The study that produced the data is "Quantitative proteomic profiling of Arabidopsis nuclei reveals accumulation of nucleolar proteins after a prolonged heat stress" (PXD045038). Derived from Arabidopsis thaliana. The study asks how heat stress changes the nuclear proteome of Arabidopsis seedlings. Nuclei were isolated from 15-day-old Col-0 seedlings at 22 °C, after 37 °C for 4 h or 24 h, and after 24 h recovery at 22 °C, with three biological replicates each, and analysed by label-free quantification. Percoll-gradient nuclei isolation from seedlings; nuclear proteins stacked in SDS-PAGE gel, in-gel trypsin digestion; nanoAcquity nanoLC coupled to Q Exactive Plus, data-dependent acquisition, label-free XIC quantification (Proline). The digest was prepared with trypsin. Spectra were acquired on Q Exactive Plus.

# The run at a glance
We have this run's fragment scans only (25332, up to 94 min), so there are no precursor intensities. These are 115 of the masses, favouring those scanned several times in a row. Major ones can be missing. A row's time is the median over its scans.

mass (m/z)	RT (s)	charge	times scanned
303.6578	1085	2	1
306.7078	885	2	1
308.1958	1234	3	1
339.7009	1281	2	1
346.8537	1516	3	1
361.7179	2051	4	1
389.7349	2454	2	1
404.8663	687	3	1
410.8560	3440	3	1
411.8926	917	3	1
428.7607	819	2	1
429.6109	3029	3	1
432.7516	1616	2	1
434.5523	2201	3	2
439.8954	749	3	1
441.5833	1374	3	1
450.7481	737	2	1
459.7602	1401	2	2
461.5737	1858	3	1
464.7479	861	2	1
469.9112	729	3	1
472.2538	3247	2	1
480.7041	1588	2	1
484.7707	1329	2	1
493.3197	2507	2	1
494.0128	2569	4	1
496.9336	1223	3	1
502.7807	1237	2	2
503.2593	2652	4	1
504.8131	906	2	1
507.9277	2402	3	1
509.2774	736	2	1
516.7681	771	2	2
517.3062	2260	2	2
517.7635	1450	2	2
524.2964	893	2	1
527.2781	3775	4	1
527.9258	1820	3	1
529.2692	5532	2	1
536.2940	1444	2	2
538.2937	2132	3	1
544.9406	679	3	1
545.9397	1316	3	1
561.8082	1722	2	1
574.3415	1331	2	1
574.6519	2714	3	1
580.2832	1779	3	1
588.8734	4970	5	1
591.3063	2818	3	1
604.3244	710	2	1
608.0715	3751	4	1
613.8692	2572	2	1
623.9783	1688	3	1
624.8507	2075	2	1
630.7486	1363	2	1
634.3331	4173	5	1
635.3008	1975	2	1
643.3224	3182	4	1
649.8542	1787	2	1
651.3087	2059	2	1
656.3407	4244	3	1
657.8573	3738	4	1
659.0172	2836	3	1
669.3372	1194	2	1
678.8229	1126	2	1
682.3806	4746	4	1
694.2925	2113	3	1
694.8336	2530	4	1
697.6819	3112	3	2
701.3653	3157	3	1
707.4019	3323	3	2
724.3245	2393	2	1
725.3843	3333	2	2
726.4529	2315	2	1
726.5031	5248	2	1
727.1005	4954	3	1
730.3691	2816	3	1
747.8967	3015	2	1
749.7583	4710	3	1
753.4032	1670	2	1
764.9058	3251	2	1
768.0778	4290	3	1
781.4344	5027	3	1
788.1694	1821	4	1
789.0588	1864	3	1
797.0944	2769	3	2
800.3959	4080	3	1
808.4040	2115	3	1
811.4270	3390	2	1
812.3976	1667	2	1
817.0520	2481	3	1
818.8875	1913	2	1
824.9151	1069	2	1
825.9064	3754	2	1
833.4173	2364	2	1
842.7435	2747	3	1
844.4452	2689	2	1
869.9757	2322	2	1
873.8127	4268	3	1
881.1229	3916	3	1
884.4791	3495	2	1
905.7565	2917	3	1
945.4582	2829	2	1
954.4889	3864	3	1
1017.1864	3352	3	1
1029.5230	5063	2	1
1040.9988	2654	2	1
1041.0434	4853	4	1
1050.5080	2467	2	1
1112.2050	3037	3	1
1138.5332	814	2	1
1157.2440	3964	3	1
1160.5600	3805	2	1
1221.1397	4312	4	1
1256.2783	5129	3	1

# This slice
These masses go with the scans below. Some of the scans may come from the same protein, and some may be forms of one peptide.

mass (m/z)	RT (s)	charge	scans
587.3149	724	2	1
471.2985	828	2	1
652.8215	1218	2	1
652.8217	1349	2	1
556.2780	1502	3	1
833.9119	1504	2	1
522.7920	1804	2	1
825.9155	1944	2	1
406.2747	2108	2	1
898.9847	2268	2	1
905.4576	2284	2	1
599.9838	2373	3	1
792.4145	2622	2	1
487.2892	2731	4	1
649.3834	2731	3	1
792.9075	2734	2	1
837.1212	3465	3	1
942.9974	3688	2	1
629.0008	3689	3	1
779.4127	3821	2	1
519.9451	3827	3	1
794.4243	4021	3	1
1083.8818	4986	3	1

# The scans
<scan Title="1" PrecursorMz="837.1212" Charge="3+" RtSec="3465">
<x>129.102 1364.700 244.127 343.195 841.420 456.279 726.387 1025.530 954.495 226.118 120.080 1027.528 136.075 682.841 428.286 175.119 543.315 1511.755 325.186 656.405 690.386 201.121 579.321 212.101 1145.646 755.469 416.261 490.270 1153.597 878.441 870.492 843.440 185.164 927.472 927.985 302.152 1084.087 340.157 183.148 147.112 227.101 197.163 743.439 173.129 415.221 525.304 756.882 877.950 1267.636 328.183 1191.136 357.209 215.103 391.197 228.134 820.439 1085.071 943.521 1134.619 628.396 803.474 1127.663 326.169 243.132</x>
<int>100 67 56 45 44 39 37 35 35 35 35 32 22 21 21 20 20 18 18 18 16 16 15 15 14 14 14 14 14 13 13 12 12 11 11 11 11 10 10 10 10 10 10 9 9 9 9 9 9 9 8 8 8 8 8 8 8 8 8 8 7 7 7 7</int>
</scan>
Assignment: KDVISIVDKFPNQALDFYGALR [confident]
Fragment ions: {"y12": 1364.700, "b2": 244.127, "b3": 343.195, "y7": 841.420, "b4": 456.279, "y6": 726.387, "y9": 1025.530, "y8": 954.495, "b2-18": 226.118, "F immonium": 120.080, "y18^2": 1027.528, "Y immonium": 136.075, "y12^2": 682.841, "a4": 428.286, "y1": 175.119, "b5": 543.315, "y13": 1511.755, "b3-18": 325.186, "b6": 656.405, "internal IS": 201.121, "y5": 579.321, "internal PN": 212.101, "b10": 1145.646, "b7": 755.469, "y4": 416.261, "y10": 1153.597, "b8": 870.492, "y16^2": 927.472, "y19^2": 1084.087, "b2-17": 227.101, "internal IS-28": 173.129, "b5-18": 525.304, "y15^2": 877.950, "y11": 1267.636, "internal DVI": 328.183, "y21^2": 1191.136, "internal DV": 215.103, "internal DKF": 391.197, "y14^2": 820.439, "a6": 628.396, "b10-18": 1127.663, "b3-17": 326.169}

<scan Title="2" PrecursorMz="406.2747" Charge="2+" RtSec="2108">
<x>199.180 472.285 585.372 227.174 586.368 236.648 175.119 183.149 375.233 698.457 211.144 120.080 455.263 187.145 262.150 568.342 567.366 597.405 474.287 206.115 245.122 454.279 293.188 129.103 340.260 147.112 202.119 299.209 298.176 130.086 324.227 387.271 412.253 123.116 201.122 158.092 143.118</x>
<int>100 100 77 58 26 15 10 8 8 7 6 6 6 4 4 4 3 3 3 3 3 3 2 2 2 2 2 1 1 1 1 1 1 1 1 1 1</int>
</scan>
Assignment: LILPISR [fairly confident]; alternatively ILLPISR [doubtful]
Mass alone cannot separate the I and L versions.
Fragment ions (first sequence): {"a2": 199.180, "y4": 472.285, "y5": 585.372, "b2": 227.174, "y4^2": 236.648, "y1": 175.119, "internal LP-28": 183.149, "y3": 375.233, "y6": 698.457, "internal LP": 211.144, "y4-17": 455.263, "y2": 262.150, "y5-17": 568.342, "y5-18": 567.366, "y2-17": 245.122, "y4-18": 454.279, "y5^2": 293.188, "b3": 340.260, "internal PIS": 298.176, "internal ILP": 324.227, "internal IS": 201.122, "y1-17": 158.092}

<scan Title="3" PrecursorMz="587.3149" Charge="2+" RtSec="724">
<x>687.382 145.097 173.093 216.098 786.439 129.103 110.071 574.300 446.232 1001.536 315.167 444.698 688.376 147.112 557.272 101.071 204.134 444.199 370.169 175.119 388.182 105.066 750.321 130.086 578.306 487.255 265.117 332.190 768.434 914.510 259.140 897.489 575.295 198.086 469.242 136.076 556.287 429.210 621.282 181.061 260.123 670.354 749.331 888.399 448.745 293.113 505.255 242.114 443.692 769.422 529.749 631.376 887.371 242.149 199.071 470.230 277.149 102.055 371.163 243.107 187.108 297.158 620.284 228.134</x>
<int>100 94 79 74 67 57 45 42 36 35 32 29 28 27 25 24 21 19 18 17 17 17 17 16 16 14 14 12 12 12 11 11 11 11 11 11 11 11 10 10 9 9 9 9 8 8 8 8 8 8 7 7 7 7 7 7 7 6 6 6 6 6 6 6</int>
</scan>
Assignment: TASQVIQNQGK [confident]
Fragment ions: {"y6": 687.382, "a2": 145.097, "b2": 173.093, "internal SQ": 216.098, "y7": 786.439, "y1-18": 129.103, "y5": 574.300, "y4": 446.232, "y9": 1001.536, "y3-17": 315.167, "y1": 147.112, "y5-17": 557.272, "Q immonium": 101.071, "y2": 204.134, "b4-18": 370.169, "b4": 388.182, "y1-17": 130.086, "p-18^2": 578.306, "b5": 487.255, "y3": 332.190, "y8": 914.510, "y8-17": 897.489, "internal SQ-18": 198.086, "b5-18": 469.242, "y4-17": 429.210, "b3": 260.123, "y6-17": 670.354, "b3-18": 242.114, "y7-17": 769.422, "internal IQ": 242.149, "b5-17": 470.230, "b4-17": 371.163, "internal QN": 243.107, "y2-17": 187.108, "internal QV": 228.134}

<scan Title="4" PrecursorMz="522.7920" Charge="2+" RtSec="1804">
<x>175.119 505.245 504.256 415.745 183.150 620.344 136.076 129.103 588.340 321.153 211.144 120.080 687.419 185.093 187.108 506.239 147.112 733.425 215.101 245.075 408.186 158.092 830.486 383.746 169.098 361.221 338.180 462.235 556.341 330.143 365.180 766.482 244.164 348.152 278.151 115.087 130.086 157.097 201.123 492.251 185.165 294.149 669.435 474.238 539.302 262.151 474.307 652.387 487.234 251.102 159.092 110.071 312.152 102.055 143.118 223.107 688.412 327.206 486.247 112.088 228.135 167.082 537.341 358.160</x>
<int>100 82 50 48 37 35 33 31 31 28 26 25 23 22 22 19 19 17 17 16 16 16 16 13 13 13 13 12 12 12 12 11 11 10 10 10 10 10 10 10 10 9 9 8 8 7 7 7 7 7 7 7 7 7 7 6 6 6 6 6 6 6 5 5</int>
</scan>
Assignment: VDPLVNLM(ox)K [leaning]
Fragment ions: {"y4-17": 504.256, "y7^2": 415.745, "y5": 620.344, "y1-18": 129.103, "a2": 187.108, "y1": 147.112, "y6": 733.425, "b2": 215.101, "y7": 830.486, "y7-64^2": 383.746, "y5-64": 556.341, "y7-64": 766.482, "y1-17": 130.086, "y2": 294.149, "internal VNLM(ox)": 474.238, "b3": 312.152, "internal PLVNL": 537.341}

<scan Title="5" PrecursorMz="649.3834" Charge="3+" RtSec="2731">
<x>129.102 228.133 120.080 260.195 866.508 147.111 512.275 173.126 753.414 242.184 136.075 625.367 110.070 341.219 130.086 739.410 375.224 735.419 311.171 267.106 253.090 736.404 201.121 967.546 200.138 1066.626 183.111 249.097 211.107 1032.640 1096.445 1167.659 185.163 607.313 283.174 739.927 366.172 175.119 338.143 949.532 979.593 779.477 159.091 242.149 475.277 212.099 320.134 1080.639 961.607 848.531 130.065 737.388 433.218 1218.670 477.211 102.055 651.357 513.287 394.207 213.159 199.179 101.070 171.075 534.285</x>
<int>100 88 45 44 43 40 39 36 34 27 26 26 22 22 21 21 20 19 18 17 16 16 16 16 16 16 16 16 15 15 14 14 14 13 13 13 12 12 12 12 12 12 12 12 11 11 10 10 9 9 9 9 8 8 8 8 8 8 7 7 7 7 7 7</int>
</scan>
Assignment: LNLKPGGVTSLLQIHDLK [confident]
Fragment ions: {"y1-18": 129.102, "b2": 228.133, "y2": 260.195, "y7": 866.508, "y1": 147.111, "y4": 512.275, "internal VT-28": 173.126, "y6": 753.414, "y2-18": 242.184, "y5": 625.367, "H immonium": 110.070, "b3": 341.219, "y1-17": 130.086, "y14^2": 739.410, "y3": 375.224, "y6-18": 735.419, "internal PGGV": 311.171, "internal HD": 253.090, "y6-17": 736.404, "internal VT": 201.121, "b10": 967.546, "a2": 200.138, "y9": 1066.626, "internal VT-18": 183.111, "b2-17": 211.107, "y10": 1167.659, "internal KPG": 283.174, "b10-18": 949.532, "y8": 979.593, "b8": 779.477, "internal LQ": 242.149, "b10-18^2": 475.277, "b11": 1080.639, "Q immonium": 101.070}

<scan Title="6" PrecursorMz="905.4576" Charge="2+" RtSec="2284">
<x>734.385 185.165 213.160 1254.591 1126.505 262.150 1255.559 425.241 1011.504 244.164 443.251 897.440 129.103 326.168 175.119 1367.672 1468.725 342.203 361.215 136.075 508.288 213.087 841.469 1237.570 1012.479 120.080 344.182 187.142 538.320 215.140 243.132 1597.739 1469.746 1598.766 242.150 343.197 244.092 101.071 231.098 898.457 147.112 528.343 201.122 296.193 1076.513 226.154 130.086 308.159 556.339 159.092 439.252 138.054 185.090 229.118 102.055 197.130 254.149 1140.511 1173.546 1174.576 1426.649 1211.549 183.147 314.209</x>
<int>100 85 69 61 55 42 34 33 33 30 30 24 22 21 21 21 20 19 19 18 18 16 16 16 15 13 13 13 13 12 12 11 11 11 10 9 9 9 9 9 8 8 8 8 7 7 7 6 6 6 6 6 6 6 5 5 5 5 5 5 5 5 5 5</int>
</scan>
Assignment: VIETLQDNYPEFVSR [confident]
Fragment ions: {"y6": 734.385, "a2": 185.165, "b2": 213.160, "y10": 1254.591, "y9": 1126.505, "y2": 262.150, "b4-18": 425.241, "y8": 1011.504, "b4": 443.251, "y7": 897.440, "y1": 175.119, "y11": 1367.672, "y12": 1468.725, "b3": 342.203, "y3": 361.215, "Y immonium": 136.075, "y4": 508.288, "internal ET-18": 213.087, "y10-17": 1237.570, "F immonium": 120.080, "internal IET": 344.182, "b5-18": 538.320, "internal TL": 215.140, "y13": 1597.739, "internal LQ": 242.150, "internal TLQ": 343.197, "internal QD": 244.092, "Q immonium": 101.071, "internal ET": 231.098, "a5": 528.343, "b9": 1076.513, "b5": 556.339, "E immonium": 102.055, "internal TL-18": 197.130, "a3": 314.209}

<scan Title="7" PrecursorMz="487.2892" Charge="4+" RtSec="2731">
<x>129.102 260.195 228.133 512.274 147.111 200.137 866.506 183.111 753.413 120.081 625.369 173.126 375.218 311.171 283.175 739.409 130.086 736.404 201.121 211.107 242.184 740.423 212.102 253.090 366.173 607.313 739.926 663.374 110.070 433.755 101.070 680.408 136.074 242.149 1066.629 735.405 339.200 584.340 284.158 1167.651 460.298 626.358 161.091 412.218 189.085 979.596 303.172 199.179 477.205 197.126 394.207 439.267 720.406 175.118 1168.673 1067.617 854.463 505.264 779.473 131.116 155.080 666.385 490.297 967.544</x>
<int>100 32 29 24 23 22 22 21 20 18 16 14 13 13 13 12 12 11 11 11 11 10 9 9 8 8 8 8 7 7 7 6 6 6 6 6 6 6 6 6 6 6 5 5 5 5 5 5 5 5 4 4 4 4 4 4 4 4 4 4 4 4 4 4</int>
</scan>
Same neutral mass as scan 5, at another charge and at about the same time. The peaks in common include that scan's y4, y5, y6, y7, y8, y9, y10 and y14^2.
Assignment: LNLKPGGVTSLLQIHDLK [confident]
Fragment ions: {"y1-18": 129.102, "y2": 260.195, "b2": 228.133, "y4": 512.274, "y1": 147.111, "a2": 200.137, "y7": 866.506, "internal VT-18": 183.111, "y6": 753.413, "y5": 625.369, "internal VT-28": 173.126, "y3": 375.218, "internal PGGV": 311.171, "internal KPG": 283.175, "y14^2": 739.409, "y1-17": 130.086, "y6-17": 736.404, "internal VT": 201.121, "b2-17": 211.107, "y2-18": 242.184, "internal PGG": 212.102, "internal HD": 253.090, "internal IHD": 366.173, "b7-17": 663.374, "H immonium": 110.070, "y7^2": 433.755, "Q immonium": 101.070, "b7": 680.408, "internal LQ": 242.149, "y9": 1066.629, "y6-18": 735.405, "y10^2": 584.340, "y10": 1167.651, "internal TS-28": 161.091, "internal PGGVT": 412.218, "internal TS": 189.085, "y8": 979.596, "b8": 779.473, "internal PG": 155.080, "y8^2": 490.297, "b10": 967.544}

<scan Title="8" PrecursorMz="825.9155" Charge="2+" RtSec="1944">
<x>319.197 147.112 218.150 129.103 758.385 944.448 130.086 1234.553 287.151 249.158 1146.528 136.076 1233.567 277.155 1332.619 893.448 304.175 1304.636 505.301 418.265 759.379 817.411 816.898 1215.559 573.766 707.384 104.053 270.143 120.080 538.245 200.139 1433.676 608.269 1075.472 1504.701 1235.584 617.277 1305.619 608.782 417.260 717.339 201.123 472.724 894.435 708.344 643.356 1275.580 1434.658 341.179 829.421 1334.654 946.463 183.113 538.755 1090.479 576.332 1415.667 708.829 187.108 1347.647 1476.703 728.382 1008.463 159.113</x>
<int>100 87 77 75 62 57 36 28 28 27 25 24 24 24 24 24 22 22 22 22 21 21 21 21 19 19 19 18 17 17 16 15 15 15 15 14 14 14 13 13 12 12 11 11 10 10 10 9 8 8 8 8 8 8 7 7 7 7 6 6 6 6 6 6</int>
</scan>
Assignment: FRLPEDADMASVTAK [confident]
Fragment ions: {"y3": 319.197, "y1": 147.112, "y2": 218.150, "y1-18": 129.103, "b6": 758.385, "b8": 944.448, "y1-17": 130.086, "y12": 1234.553, "b2-17": 287.151, "b10": 1146.528, "b11": 1233.567, "b12": 1332.619, "y9": 893.448, "b2": 304.175, "a12": 1304.636, "y5": 505.301, "y4": 418.265, "p-17^2": 817.411, "p-18^2": 816.898, "b11-18": 1215.559, "b10^2": 573.766, "y7": 707.384, "M immonium": 104.053, "F immonium": 120.080, "b9^2": 538.245, "y2-18": 200.139, "b13": 1433.676, "b11-18^2": 608.269, "b9": 1075.472, "b14": 1504.701, "b11^2": 617.277, "y12-18^2": 608.782, "b3": 417.260, "b13^2": 717.339, "y2-17": 201.123, "b8^2": 472.724, "b13-18^2": 708.344, "b5": 643.356, "b7": 829.421, "y6": 576.332, "b13-18": 1415.667, "b13-17^2": 708.829, "internal SV": 187.108, "y13": 1347.647, "a14": 1476.703, "y10": 1008.463, "internal SV-28": 159.113}

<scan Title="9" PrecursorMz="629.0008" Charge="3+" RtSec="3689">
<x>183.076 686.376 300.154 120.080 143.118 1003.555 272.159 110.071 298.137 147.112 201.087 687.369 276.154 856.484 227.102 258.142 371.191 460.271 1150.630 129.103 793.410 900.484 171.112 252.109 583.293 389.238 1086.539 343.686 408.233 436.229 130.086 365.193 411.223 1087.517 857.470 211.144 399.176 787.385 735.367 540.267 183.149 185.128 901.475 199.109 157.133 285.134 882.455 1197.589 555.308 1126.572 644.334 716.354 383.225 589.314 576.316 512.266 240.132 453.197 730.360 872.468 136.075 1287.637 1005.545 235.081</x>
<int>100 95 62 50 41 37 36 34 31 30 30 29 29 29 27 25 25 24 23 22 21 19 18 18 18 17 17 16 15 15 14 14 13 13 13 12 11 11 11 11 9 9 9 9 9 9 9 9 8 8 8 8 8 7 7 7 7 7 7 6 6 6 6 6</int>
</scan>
Assignment: (ac)-SAVAINHFFGLPEAIEK [confident]
Fragment ions: {"b2-18": 183.076, "y6": 686.376, "b3": 300.154, "F immonium": 120.080, "internal AV-28": 143.118, "y9": 1003.555, "a3": 272.159, "H immonium": 110.071, "internal PEA": 298.137, "y1": 147.112, "b2": 201.087, "y2": 276.154, "y8": 856.484, "internal PE": 227.102, "y2-18": 258.142, "b4": 371.191, "y4": 460.271, "y10": 1150.630, "y1-18": 129.103, "y14^2": 793.410, "internal AV": 171.112, "internal NH": 252.109, "y3": 389.238, "b10": 1086.539, "y6^2": 343.686, "internal AINH": 436.229, "y1-17": 130.086, "internal INH": 365.193, "internal LPEA": 411.223, "internal LP": 211.144, "internal NHF": 399.176, "b7": 735.367, "internal PEAIE": 540.267, "internal LP-28": 183.149, "internal AI": 185.128, "internal PE-28": 199.109, "internal AI-28": 157.133, "internal HF": 285.134, "b8": 882.455, "y11^2": 644.334, "y5": 589.314}

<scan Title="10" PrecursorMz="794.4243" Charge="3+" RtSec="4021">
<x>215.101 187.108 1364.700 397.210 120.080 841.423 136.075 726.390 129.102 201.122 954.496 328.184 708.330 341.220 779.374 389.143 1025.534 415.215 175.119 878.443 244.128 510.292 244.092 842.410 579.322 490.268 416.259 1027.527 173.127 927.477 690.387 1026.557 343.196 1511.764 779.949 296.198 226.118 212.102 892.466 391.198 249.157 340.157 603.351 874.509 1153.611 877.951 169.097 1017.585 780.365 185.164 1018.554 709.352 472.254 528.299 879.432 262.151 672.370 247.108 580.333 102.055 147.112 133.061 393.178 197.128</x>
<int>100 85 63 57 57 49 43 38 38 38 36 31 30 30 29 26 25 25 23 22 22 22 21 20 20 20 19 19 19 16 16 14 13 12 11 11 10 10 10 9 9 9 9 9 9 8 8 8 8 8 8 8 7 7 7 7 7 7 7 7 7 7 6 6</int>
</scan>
Relative to scan 1, the neutral mass is about 128.09 Da lighter. The peaks in common include that scan's y8, y9, y10, y12, y13, y15^2, y16^2 and y18^2. Shifted by that mass: that scan's b3 to 215.101 (b2 here), b4 to 328.184 (b3 here), b5 to 415.215 (b4 here).
Assignment: DVISIVDKFPNQALDFYGALR [confident]
Fragment ions: {"b2": 215.101, "a2": 187.108, "y12": 1364.700, "b4-18": 397.210, "F immonium": 120.080, "y7": 841.423, "Y immonium": 136.075, "y6": 726.390, "internal IS": 201.122, "y8": 954.496, "b3": 328.184, "y9": 1025.534, "b4": 415.215, "y1": 175.119, "internal DK": 244.128, "b5-18": 510.292, "y5": 579.322, "y4": 416.259, "y18^2": 1027.527, "internal IS-28": 173.127, "y16^2": 927.477, "internal VDK": 343.196, "y13": 1511.764, "internal PN": 212.102, "internal DKF": 391.198, "internal PNQ": 340.157, "y10": 1153.611, "y15^2": 877.951, "y18-18^2": 1018.554, "b5": 528.299}

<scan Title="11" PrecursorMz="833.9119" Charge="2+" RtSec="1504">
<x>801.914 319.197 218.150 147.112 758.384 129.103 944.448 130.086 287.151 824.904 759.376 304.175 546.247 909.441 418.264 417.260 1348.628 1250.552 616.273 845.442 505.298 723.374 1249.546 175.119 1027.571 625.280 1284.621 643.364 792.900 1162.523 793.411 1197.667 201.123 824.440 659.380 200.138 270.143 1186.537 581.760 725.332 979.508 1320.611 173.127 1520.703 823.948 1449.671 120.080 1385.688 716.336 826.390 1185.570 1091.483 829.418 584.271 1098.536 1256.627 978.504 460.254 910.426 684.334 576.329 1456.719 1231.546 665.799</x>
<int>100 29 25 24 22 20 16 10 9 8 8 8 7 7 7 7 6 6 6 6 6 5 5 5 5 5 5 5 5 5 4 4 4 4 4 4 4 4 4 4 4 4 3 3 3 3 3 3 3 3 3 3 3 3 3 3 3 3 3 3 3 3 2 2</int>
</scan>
Against scan 8, the neutral mass is about 15.99 Da heavier. Recurring here: that scan's b7, b8, y1, y2, y3, y4, y5 and y6. Shifted by that mass, divided by the ion's charge: that scan's b9 to 1091.483, b9^2 to 546.247, b10 to 1162.523, b10^2 to 581.760, b11 to 1249.546.
Assignment: FRLPEDADM(ox)ASVTAK [confident]
Fragment ions: {"p-64^2": 801.914, "y3": 319.197, "y2": 218.150, "y1": 147.112, "b6": 758.384, "y1-18": 129.103, "b8": 944.448, "y1-17": 130.086, "b2-17": 287.151, "p-18^2": 824.904, "b2": 304.175, "b9^2": 546.247, "y9": 909.441, "y4": 418.264, "b3": 417.260, "b12": 1348.628, "y12": 1250.552, "b11-18^2": 616.273, "y5": 505.298, "y7": 723.374, "b11": 1249.546, "b11^2": 625.280, "b12-64": 1284.621, "b5": 643.364, "b10": 1162.523, "y2-17": 201.123, "y2-18": 200.138, "b10^2": 581.760, "b13^2": 725.332, "b14": 1520.703, "b13": 1449.671, "F immonium": 120.080, "b13-18^2": 716.336, "b9": 1091.483, "b7": 829.418, "y6": 576.329, "b11-18": 1231.546, "b12-18^2": 665.799}

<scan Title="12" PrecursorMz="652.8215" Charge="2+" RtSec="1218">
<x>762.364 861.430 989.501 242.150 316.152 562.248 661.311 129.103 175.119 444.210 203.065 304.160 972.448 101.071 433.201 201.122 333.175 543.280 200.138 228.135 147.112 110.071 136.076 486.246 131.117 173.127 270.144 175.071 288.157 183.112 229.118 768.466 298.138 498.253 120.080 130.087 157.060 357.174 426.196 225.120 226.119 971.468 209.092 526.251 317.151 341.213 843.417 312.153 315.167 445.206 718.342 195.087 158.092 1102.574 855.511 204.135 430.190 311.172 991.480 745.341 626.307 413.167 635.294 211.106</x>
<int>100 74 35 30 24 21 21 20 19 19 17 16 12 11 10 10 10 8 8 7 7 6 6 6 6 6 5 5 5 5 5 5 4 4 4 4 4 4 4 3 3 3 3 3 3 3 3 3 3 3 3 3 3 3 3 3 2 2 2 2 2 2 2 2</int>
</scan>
Assignment: SDIQVTVEEER [confident]
Fragment ions: {"y6": 762.364, "y7": 861.430, "y8": 989.501, "internal IQ": 242.150, "b3": 316.152, "y4": 562.248, "y5": 661.311, "y1": 175.119, "b4": 444.210, "b2": 203.065, "y2": 304.160, "y8-17": 972.448, "Q immonium": 101.071, "y3": 433.201, "internal VT": 201.122, "b5": 543.280, "internal QV-28": 200.138, "internal QV": 228.135, "y8-18^2": 486.246, "internal VT-28": 173.127, "a2": 175.071, "a3": 288.157, "internal VT-18": 183.112, "internal DI": 229.118, "b3-18": 298.138, "internal DIQ": 357.174, "b4-18": 426.196, "y8-18": 971.468, "b5-17": 526.251, "y7-18": 843.417, "y1-17": 158.092, "y9": 1102.574, "y6-17": 745.341, "b6-18": 626.307}

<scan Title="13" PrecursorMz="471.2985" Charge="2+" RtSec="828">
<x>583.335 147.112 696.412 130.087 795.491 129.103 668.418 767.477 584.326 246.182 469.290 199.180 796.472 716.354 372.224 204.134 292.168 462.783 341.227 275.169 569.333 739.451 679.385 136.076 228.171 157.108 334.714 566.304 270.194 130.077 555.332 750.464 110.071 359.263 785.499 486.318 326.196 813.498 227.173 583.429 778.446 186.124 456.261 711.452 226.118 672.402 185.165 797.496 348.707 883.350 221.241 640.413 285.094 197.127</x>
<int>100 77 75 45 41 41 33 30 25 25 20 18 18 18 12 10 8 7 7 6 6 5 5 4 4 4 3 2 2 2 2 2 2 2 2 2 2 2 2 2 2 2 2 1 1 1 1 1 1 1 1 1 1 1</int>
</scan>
Assignment: RLAQNLVK [confident]
Fragment ions: {"b5": 583.335, "y1": 147.112, "b6": 696.412, "y1-17": 130.087, "b7": 795.491, "y1-18": 129.103, "a6": 668.418, "y2": 246.182, "b4": 469.290, "b5^2": 292.168, "p-17^2": 462.783, "b3": 341.227, "b6-17": 679.385, "y2-18": 228.171, "b5-17": 566.304, "b2": 270.194, "a5": 555.332, "y3": 359.263, "y7": 785.499, "b7-17": 778.446, "y6": 672.402, "b6^2": 348.707}

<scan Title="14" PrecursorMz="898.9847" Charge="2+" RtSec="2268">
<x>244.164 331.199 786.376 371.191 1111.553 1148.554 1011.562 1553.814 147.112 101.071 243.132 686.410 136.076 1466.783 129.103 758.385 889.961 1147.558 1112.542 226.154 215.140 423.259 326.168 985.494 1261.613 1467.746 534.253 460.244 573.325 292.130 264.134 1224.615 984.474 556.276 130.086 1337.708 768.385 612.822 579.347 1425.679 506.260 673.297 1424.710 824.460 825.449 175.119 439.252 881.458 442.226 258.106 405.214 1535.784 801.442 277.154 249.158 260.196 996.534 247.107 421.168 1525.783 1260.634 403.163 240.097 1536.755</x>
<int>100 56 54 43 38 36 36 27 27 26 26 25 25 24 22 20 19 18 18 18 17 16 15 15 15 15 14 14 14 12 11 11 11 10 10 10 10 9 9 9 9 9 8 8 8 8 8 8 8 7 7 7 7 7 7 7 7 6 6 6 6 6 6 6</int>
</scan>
Assignment: GRGSSNNIPIDILESPK [confident]
Fragment ions: {"y2": 244.164, "y3": 331.199, "b8": 786.376, "b11": 1111.553, "y9": 1011.562, "b15": 1553.814, "y1": 147.112, "internal LE": 243.132, "y6": 686.410, "b14": 1466.783, "y1-18": 129.103, "p-18^2": 889.961, "y2-18": 226.154, "internal LE-28": 215.140, "y4": 460.244, "y5": 573.325, "b12": 1224.615, "b11^2": 556.276, "y1-17": 130.086, "b13": 1337.708, "b8-18": 768.385, "b12^2": 612.822, "b7": 673.297, "b9^2": 442.226, "b15-18": 1535.784, "y7": 801.442, "b10": 996.534, "b15-17": 1536.755}

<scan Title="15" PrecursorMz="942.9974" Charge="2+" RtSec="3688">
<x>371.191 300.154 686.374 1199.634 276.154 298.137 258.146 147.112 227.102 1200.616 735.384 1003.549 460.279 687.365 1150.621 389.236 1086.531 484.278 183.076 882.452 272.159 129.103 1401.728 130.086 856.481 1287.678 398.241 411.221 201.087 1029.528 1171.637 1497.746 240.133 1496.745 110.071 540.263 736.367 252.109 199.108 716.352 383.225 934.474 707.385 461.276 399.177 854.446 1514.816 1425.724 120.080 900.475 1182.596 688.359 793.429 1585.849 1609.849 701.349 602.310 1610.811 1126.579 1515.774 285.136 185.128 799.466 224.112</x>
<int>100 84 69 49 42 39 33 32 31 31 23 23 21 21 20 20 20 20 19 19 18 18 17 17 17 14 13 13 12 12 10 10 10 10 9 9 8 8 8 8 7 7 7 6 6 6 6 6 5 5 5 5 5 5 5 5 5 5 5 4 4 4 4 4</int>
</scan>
Same neutral mass as scan 9, at another charge and at about the same time. The peaks in common include that scan's y1, y2, y3, y4, y6, y8, y9 and y10.
Assignment: (ac)-SAVAINHFFGLPEAIEK [confident]
Fragment ions: {"b4": 371.191, "b3": 300.154, "y6": 686.374, "b11": 1199.634, "y2": 276.154, "y2-18": 258.146, "y1": 147.112, "internal PE": 227.102, "b7": 735.384, "y9": 1003.549, "y4": 460.279, "y10": 1150.621, "y3": 389.236, "b10": 1086.531, "b5": 484.278, "b2-18": 183.076, "b8": 882.452, "a3": 272.159, "y1-18": 129.103, "y12": 1401.728, "y1-17": 130.086, "y8": 856.481, "y11": 1287.678, "internal VAIN": 398.241, "b2": 201.087, "b9": 1029.528, "a11": 1171.637, "y13-17": 1497.746, "b14": 1496.745, "H immonium": 110.071, "internal NH": 252.109, "internal PE-28": 199.108, "p-17^2": 934.474, "a7": 707.385, "internal NHF": 399.177, "y13": 1514.816, "b13": 1425.724, "F immonium": 120.080, "b11-17": 1182.596, "y14^2": 793.429, "y14": 1585.849, "b15": 1609.849, "y12^2": 701.349, "internal HF": 285.136, "internal AI": 185.128, "y7": 799.466}

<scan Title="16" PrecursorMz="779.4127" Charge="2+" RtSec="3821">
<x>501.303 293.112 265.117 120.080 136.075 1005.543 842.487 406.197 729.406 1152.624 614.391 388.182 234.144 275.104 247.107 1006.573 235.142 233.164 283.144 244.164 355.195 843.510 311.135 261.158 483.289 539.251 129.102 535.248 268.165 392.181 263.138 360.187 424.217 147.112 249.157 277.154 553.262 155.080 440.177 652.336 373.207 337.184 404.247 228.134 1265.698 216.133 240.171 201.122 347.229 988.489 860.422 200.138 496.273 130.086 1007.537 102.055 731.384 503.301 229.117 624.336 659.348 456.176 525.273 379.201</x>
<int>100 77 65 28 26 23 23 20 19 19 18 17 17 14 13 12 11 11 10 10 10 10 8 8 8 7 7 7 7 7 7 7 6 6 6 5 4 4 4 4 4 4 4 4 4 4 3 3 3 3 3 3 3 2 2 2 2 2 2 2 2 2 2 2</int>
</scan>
Assignment: EYIFYLDIPGISK [confident]
Fragment ions: {"y5": 501.303, "b2": 293.112, "a2": 265.117, "F immonium": 120.080, "Y immonium": 136.075, "y9": 1005.543, "y8": 842.487, "b3": 406.197, "y7": 729.406, "y10": 1152.624, "y6": 614.391, "b3-18": 388.182, "y2": 234.144, "b2-18": 275.104, "internal IF-28": 233.164, "internal FY-28": 283.144, "internal PGIS": 355.195, "internal FY": 311.135, "internal IF": 261.158, "y5-18": 483.289, "internal FYLD": 539.251, "y1-18": 129.102, "b4-18": 535.248, "internal IPG": 268.165, "internal YLD": 392.181, "y1": 147.112, "internal YI-28": 249.157, "internal YI": 277.154, "b4": 553.262, "internal PG": 155.080, "y4": 404.247, "y11": 1265.698, "y2-18": 216.133, "internal IS": 201.122, "y3": 347.229, "y1-17": 130.086, "a1": 102.055, "internal LD": 229.117}

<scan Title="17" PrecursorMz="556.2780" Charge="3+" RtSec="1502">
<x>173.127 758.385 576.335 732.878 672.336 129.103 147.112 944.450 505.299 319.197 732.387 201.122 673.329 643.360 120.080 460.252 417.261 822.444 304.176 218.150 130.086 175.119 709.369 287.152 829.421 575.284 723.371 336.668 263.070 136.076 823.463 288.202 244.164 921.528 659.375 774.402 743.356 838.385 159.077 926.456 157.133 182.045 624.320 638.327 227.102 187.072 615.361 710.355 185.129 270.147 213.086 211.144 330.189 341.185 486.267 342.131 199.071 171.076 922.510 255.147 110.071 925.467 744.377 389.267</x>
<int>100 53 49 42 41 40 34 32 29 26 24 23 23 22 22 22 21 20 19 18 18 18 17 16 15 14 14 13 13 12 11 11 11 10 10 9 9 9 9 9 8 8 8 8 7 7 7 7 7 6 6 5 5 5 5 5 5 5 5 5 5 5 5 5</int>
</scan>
Same neutral mass as scan 11, at another charge and at about the same time. Shared peaks include scan 11's b7, b8, y1, y2, y3, y5, y6 and y7.
Assignment: FRLPEDADM(ox)ASVTAK [confident]
Fragment ions: {"b6": 758.385, "y6": 576.335, "y1-18": 129.103, "y1": 147.112, "b8": 944.450, "y5": 505.299, "y3": 319.197, "y2-17": 201.122, "b5": 643.360, "F immonium": 120.080, "b3": 417.261, "b2": 304.176, "y2": 218.150, "y1-17": 130.086, "b2-17": 287.152, "b7": 829.421, "y7": 723.371, "internal DM(ox)": 263.070, "y7-64": 659.375, "y8-64": 774.402, "internal AS": 159.077, "internal PE": 227.102, "internal DA": 187.072, "a5": 615.361, "internal LP": 211.144, "internal PED": 342.131, "a3": 389.267}

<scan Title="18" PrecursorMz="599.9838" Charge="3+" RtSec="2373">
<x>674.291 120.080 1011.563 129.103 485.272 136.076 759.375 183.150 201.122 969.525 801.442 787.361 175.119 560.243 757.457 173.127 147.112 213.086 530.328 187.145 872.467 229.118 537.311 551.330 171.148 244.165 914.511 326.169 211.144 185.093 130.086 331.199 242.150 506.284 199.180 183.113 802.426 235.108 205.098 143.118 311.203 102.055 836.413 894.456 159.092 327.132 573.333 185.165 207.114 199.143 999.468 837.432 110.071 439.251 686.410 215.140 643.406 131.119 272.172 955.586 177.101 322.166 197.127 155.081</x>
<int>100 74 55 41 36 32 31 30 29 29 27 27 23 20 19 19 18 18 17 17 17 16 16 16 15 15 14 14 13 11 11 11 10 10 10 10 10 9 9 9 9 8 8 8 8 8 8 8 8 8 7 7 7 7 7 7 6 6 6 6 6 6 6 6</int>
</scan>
Compared with scan 14, this peptide measures about 0.97 Da heavier. Shared peaks include that scan's y1, y2, y3, y5, y6, y7 and y9. Shifted by that mass: that scan's b8 to 787.361.
Assignment: GRGSSN(deam)NIPIDILESPK [fairly confident]
Fragment ions: {"b7": 674.291, "y9": 1011.563, "y1-18": 129.103, "a8": 759.375, "y7": 801.442, "b8": 787.361, "b6": 560.243, "y1": 147.112, "y2": 244.165, "y8": 914.511, "internal PID": 326.169, "y1-17": 130.086, "y3": 331.199, "y9^2": 506.284, "E immonium": 102.055, "y5": 573.333, "y6": 686.410}

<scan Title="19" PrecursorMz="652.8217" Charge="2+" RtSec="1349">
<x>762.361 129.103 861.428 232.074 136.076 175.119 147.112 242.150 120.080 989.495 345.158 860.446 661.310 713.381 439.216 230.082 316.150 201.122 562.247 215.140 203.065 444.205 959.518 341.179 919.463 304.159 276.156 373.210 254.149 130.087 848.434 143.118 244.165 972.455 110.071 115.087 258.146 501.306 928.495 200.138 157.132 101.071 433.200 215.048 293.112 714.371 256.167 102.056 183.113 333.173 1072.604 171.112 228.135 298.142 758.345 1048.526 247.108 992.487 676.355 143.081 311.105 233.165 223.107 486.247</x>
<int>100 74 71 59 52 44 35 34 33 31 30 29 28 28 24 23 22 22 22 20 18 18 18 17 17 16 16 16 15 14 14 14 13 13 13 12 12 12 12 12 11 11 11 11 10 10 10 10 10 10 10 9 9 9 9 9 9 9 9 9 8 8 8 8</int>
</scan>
The same precursor as scan 12, but 2 min later. The peaks in common include that scan's y1, y2, y3, y4, y5, y6, y7 and y8.
Assignment: SDIQVTVEEER [confident]
Fragment ions: {"y6": 762.361, "y7": 861.428, "y1": 175.119, "y8": 989.495, "y5": 661.310, "b3": 316.150, "y4": 562.247, "b2": 203.065, "b4": 444.205, "y2": 304.159, "y8-17": 972.455, "Q immonium": 101.071, "y3": 433.200, "E immonium": 102.056, "b3-18": 298.142, "y8-18^2": 486.247}

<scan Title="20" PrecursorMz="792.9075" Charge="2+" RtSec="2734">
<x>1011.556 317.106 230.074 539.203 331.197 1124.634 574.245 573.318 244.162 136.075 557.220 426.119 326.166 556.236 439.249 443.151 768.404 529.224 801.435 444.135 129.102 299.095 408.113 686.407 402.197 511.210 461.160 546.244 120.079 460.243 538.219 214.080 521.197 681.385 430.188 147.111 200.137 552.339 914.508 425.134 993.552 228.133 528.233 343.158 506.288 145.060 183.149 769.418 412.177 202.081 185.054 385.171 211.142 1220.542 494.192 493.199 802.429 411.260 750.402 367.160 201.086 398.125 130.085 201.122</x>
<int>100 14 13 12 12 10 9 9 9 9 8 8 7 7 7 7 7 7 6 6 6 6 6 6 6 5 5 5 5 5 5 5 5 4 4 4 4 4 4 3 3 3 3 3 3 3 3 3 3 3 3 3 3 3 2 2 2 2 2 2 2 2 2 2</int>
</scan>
Against scan 18, this peptide measures about 213.13 Da lighter. Recurring here: that scan's y1, y2, y3, y6, y7, y8, y9 and y9^2. Shifted by that mass: that scan's b7 to 461.160 (b5 here), b8 to 574.245 (b6 here).
Assignment: GSSN(deam)NIPIDILESPK [tentative]; alternatively GSSNN(deam)IPIDILESPK [doubtful]
Too few site-determining ions to place the modification firmly.
Fragment ions (first sequence): {"y9": 1011.556, "internal SN(deam)N": 317.106, "internal N(deam)N": 230.074, "y3": 331.197, "y10": 1124.634, "b6": 574.245, "y5": 573.318, "y2": 244.162, "b6-17": 557.220, "internal PID": 326.166, "b6-18": 556.236, "internal IPID": 439.249, "b5-18": 443.151, "y7": 801.435, "b5-17": 444.135, "y1-18": 129.102, "internal SN(deam)N-18": 299.095, "y6": 686.407, "b5": 461.160, "a6": 546.244, "y4": 460.243, "b3-18": 214.080, "internal SN(deam)NI": 430.188, "y1": 147.111, "internal NI-28": 200.137, "internal PIDIL": 552.339, "y8": 914.508, "y9-18": 993.552, "internal NI": 228.133, "internal N(deam)NI": 343.158, "y9^2": 506.288, "b2": 145.060, "internal IP-28": 183.149, "internal N(deam)N-28": 202.081, "internal IP": 211.142, "y1-17": 130.085}

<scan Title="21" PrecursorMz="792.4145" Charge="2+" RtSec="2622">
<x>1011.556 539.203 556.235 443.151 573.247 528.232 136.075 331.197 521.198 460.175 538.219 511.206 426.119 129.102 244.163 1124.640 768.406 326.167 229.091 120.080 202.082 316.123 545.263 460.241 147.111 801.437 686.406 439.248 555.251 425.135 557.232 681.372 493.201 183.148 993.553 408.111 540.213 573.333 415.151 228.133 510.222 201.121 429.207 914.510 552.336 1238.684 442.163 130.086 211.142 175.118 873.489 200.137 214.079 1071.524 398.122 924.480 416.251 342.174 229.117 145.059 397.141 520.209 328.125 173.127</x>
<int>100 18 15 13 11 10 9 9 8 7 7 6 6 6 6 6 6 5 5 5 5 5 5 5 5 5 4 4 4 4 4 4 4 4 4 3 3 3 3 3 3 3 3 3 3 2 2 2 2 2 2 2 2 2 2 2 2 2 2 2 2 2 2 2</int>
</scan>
Relative to scan 14, this peptide measures about 213.14 Da lighter. The peaks in common include that scan's y1, y2, y3, y4, y6, y7 and y9. Moved by the same mass: that scan's b8 to 573.247 (b6 here).
Assignment: GSSNNIPIDILESPK [confident]
Fragment ions: {"y9": 1011.556, "b6-17": 556.235, "b5-17": 443.151, "b6": 573.247, "y3": 331.197, "b5": 460.175, "y1-18": 129.102, "y2": 244.163, "y10": 1124.640, "internal PID": 326.167, "internal NN": 229.091, "internal SN": 202.082, "internal SNN": 316.123, "a6": 545.263, "y4": 460.241, "y1": 147.111, "y7": 801.437, "y6": 686.406, "internal IPID": 439.248, "b6-18": 555.251, "internal PIDILE": 681.372, "internal IP-28": 183.148, "y9-18": 993.553, "internal NI": 228.133, "internal ID-28": 201.121, "internal SNNI": 429.207, "y8": 914.510, "internal PIDIL": 552.336, "y11": 1238.684, "b5-18": 442.163, "y1-17": 130.086, "internal IP": 211.142, "internal NI-28": 200.137, "b3-18": 214.079, "internal NNI": 342.174, "internal ID": 229.117, "b2": 145.059, "b4-18": 328.125}

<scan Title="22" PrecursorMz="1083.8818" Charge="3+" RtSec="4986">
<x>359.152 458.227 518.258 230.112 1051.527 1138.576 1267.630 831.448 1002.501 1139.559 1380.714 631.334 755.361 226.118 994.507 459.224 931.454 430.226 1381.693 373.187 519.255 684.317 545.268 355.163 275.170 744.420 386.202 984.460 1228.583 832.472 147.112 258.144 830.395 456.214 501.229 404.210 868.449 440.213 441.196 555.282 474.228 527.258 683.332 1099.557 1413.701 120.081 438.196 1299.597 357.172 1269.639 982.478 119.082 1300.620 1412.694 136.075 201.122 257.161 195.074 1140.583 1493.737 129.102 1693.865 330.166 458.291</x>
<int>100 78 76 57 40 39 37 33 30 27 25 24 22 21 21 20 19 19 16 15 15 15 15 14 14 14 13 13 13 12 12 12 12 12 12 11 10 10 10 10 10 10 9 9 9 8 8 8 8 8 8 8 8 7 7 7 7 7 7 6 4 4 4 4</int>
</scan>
Assignment: TQEVPQFTAPEQTVEALLESGYSLINEQK [confident]
Fragment ions: {"b3": 359.152, "b4": 458.227, "y4": 518.258, "b2": 230.112, "y9": 1051.527, "y10": 1138.576, "y11": 1267.630, "y7": 831.448, "b9": 1002.501, "y12": 1380.714, "y5": 631.334, "internal PQ": 226.118, "y8": 994.507, "b8": 931.454, "a4": 430.226, "internal PQF": 373.187, "internal PEQTVE": 684.317, "internal PQFTA": 545.268, "y2": 275.170, "y6": 744.420, "y3-18": 386.202, "b9-18": 984.460, "b11": 1228.583, "y1": 147.112, "y2-17": 258.144, "b7": 830.395, "y4-17": 501.229, "y3": 404.210, "b4-18": 440.213, "b4-17": 441.196, "b5": 555.282, "b6": 683.332, "b10": 1099.557, "F immonium": 120.081, "internal QEV": 357.172, "Y immonium": 136.075, "internal TV": 201.122, "y2-18": 257.161, "y1-18": 129.102, "y15": 1693.865, "internal TVE": 330.166}

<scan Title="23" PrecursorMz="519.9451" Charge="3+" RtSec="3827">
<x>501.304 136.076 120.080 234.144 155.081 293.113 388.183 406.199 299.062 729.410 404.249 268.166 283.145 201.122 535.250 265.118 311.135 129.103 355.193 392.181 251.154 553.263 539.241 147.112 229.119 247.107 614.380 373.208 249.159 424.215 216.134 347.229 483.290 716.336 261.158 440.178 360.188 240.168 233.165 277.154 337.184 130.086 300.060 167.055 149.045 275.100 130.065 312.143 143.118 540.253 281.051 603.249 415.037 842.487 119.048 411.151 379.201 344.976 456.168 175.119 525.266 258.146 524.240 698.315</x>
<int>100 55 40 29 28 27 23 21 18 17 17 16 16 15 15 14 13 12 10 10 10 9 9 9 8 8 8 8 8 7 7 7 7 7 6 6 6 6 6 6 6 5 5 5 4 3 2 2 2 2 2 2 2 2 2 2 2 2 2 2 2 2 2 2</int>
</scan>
Same neutral mass as scan 16, in a different charge state and at about the same time. The peaks in common include scan 16's y1, y2, y3, y4, y5, y6, y7 and y8.
Assignment: EYIFYLDIPGISK [confident]
Fragment ions: {"y5": 501.304, "Y immonium": 136.076, "F immonium": 120.080, "y2": 234.144, "internal PG": 155.081, "b2": 293.113, "b3-18": 388.183, "b3": 406.199, "y7": 729.410, "y4": 404.249, "internal IPG": 268.166, "internal FY-28": 283.145, "internal IS": 201.122, "b4-18": 535.250, "a2": 265.118, "internal FY": 311.135, "y1-18": 129.103, "internal PGIS": 355.193, "internal YLD": 392.181, "y5^2": 251.154, "b4": 553.263, "y1": 147.112, "internal LD": 229.119, "y6": 614.380, "internal YI-28": 249.159, "y2-18": 216.134, "y3": 347.229, "y5-18": 483.290, "b5": 716.336, "internal IF": 261.158, "internal IF-28": 233.165, "internal YI": 277.154, "y1-17": 130.086, "b2-18": 275.100, "y8": 842.487, "a4": 525.266, "internal GIS": 258.146, "b5-18": 698.315}

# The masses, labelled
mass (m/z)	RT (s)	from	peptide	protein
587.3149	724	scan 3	TASQVIQNQGK	Ribulose bisphosphate carboxylase/oxygenase activase, chloroplastic (A0A5S9WTY3)
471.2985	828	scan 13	RLAQNLVK	HSP17.4B
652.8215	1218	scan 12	SDIQVTVEEER	HSP17.4B
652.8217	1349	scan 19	SDIQVTVEEER	HSP17.4B
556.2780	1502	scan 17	FRLPEDADM(ox)ASVTAK	HSP17.4B
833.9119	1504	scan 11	FRLPEDADM(ox)ASVTAK	HSP17.4B
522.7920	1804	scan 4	VDPLVNLM(ox)K (uncertain)	-
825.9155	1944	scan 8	FRLPEDADMASVTAK	HSP17.4B
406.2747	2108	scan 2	LILPISR	HSP17.4B (or a close relative)
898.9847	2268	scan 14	GRGSSNNIPIDILESPK	HSP17.4B
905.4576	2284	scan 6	VIETLQDNYPEFVSR	PATL4
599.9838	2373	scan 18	GRGSSN(deam)NIPIDILESPK	HSP17.4B
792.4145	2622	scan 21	GSSNNIPIDILESPK	HSP17.4B
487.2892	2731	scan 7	LNLKPGGVTSLLQIHDLK	PATL4
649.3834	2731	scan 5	LNLKPGGVTSLLQIHDLK	PATL4
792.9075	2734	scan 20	GSSN(deam)NIPIDILESPK (site uncertain)	HSP17.4B
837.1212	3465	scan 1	KDVISIVDKFPNQALDFYGALR	Ribulose bisphosphate carboxylase/oxygenase activase, chloroplastic (A0A5S9WTY3)
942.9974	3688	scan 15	(ac)-SAVAINHFFGLPEAIEK	HSP17.4B
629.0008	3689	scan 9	(ac)-SAVAINHFFGLPEAIEK	HSP17.4B
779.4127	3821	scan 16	EYIFYLDIPGISK	HSP17.4B
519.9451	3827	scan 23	EYIFYLDIPGISK	HSP17.4B
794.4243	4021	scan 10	DVISIVDKFPNQALDFYGALR	Ribulose bisphosphate carboxylase/oxygenase activase, chloroplastic (A0A5S9WTY3)
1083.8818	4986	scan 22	TQEVPQFTAPEQTVEALLESGYSLINEQK	Ribulose bisphosphate carboxylase/oxygenase activase, chloroplastic (A0A5S9WTY3)

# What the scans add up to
- Scans 1, 3, 10 and 22: 4 peptides of Ribulose bisphosphate carboxylase/oxygenase activase, chloroplastic (At1g73110, A0A5S9WTY3). These scans cover residues 218-228, 335-356 and 387-415 of its 432 residues.
- Scans 2, 8, 9, 11, 12, 13, 14, 15, 16, 17, 18, 19, 20, 21 and 23: 8 peptides of 17.4 kDa class III heat shock protein (HSP17.4B, Q9SYG1). These scans cover residues 2-25, 35-75, 104-111 and 113-127 of its 155 residues. 1 of the peptides could also come from a close relative.
- Scans 5, 6 and 7: 2 peptides of Patellin-4 (PATL4, Q94C59). These scans cover residues 318-335 and 352-366 of its 540 residues.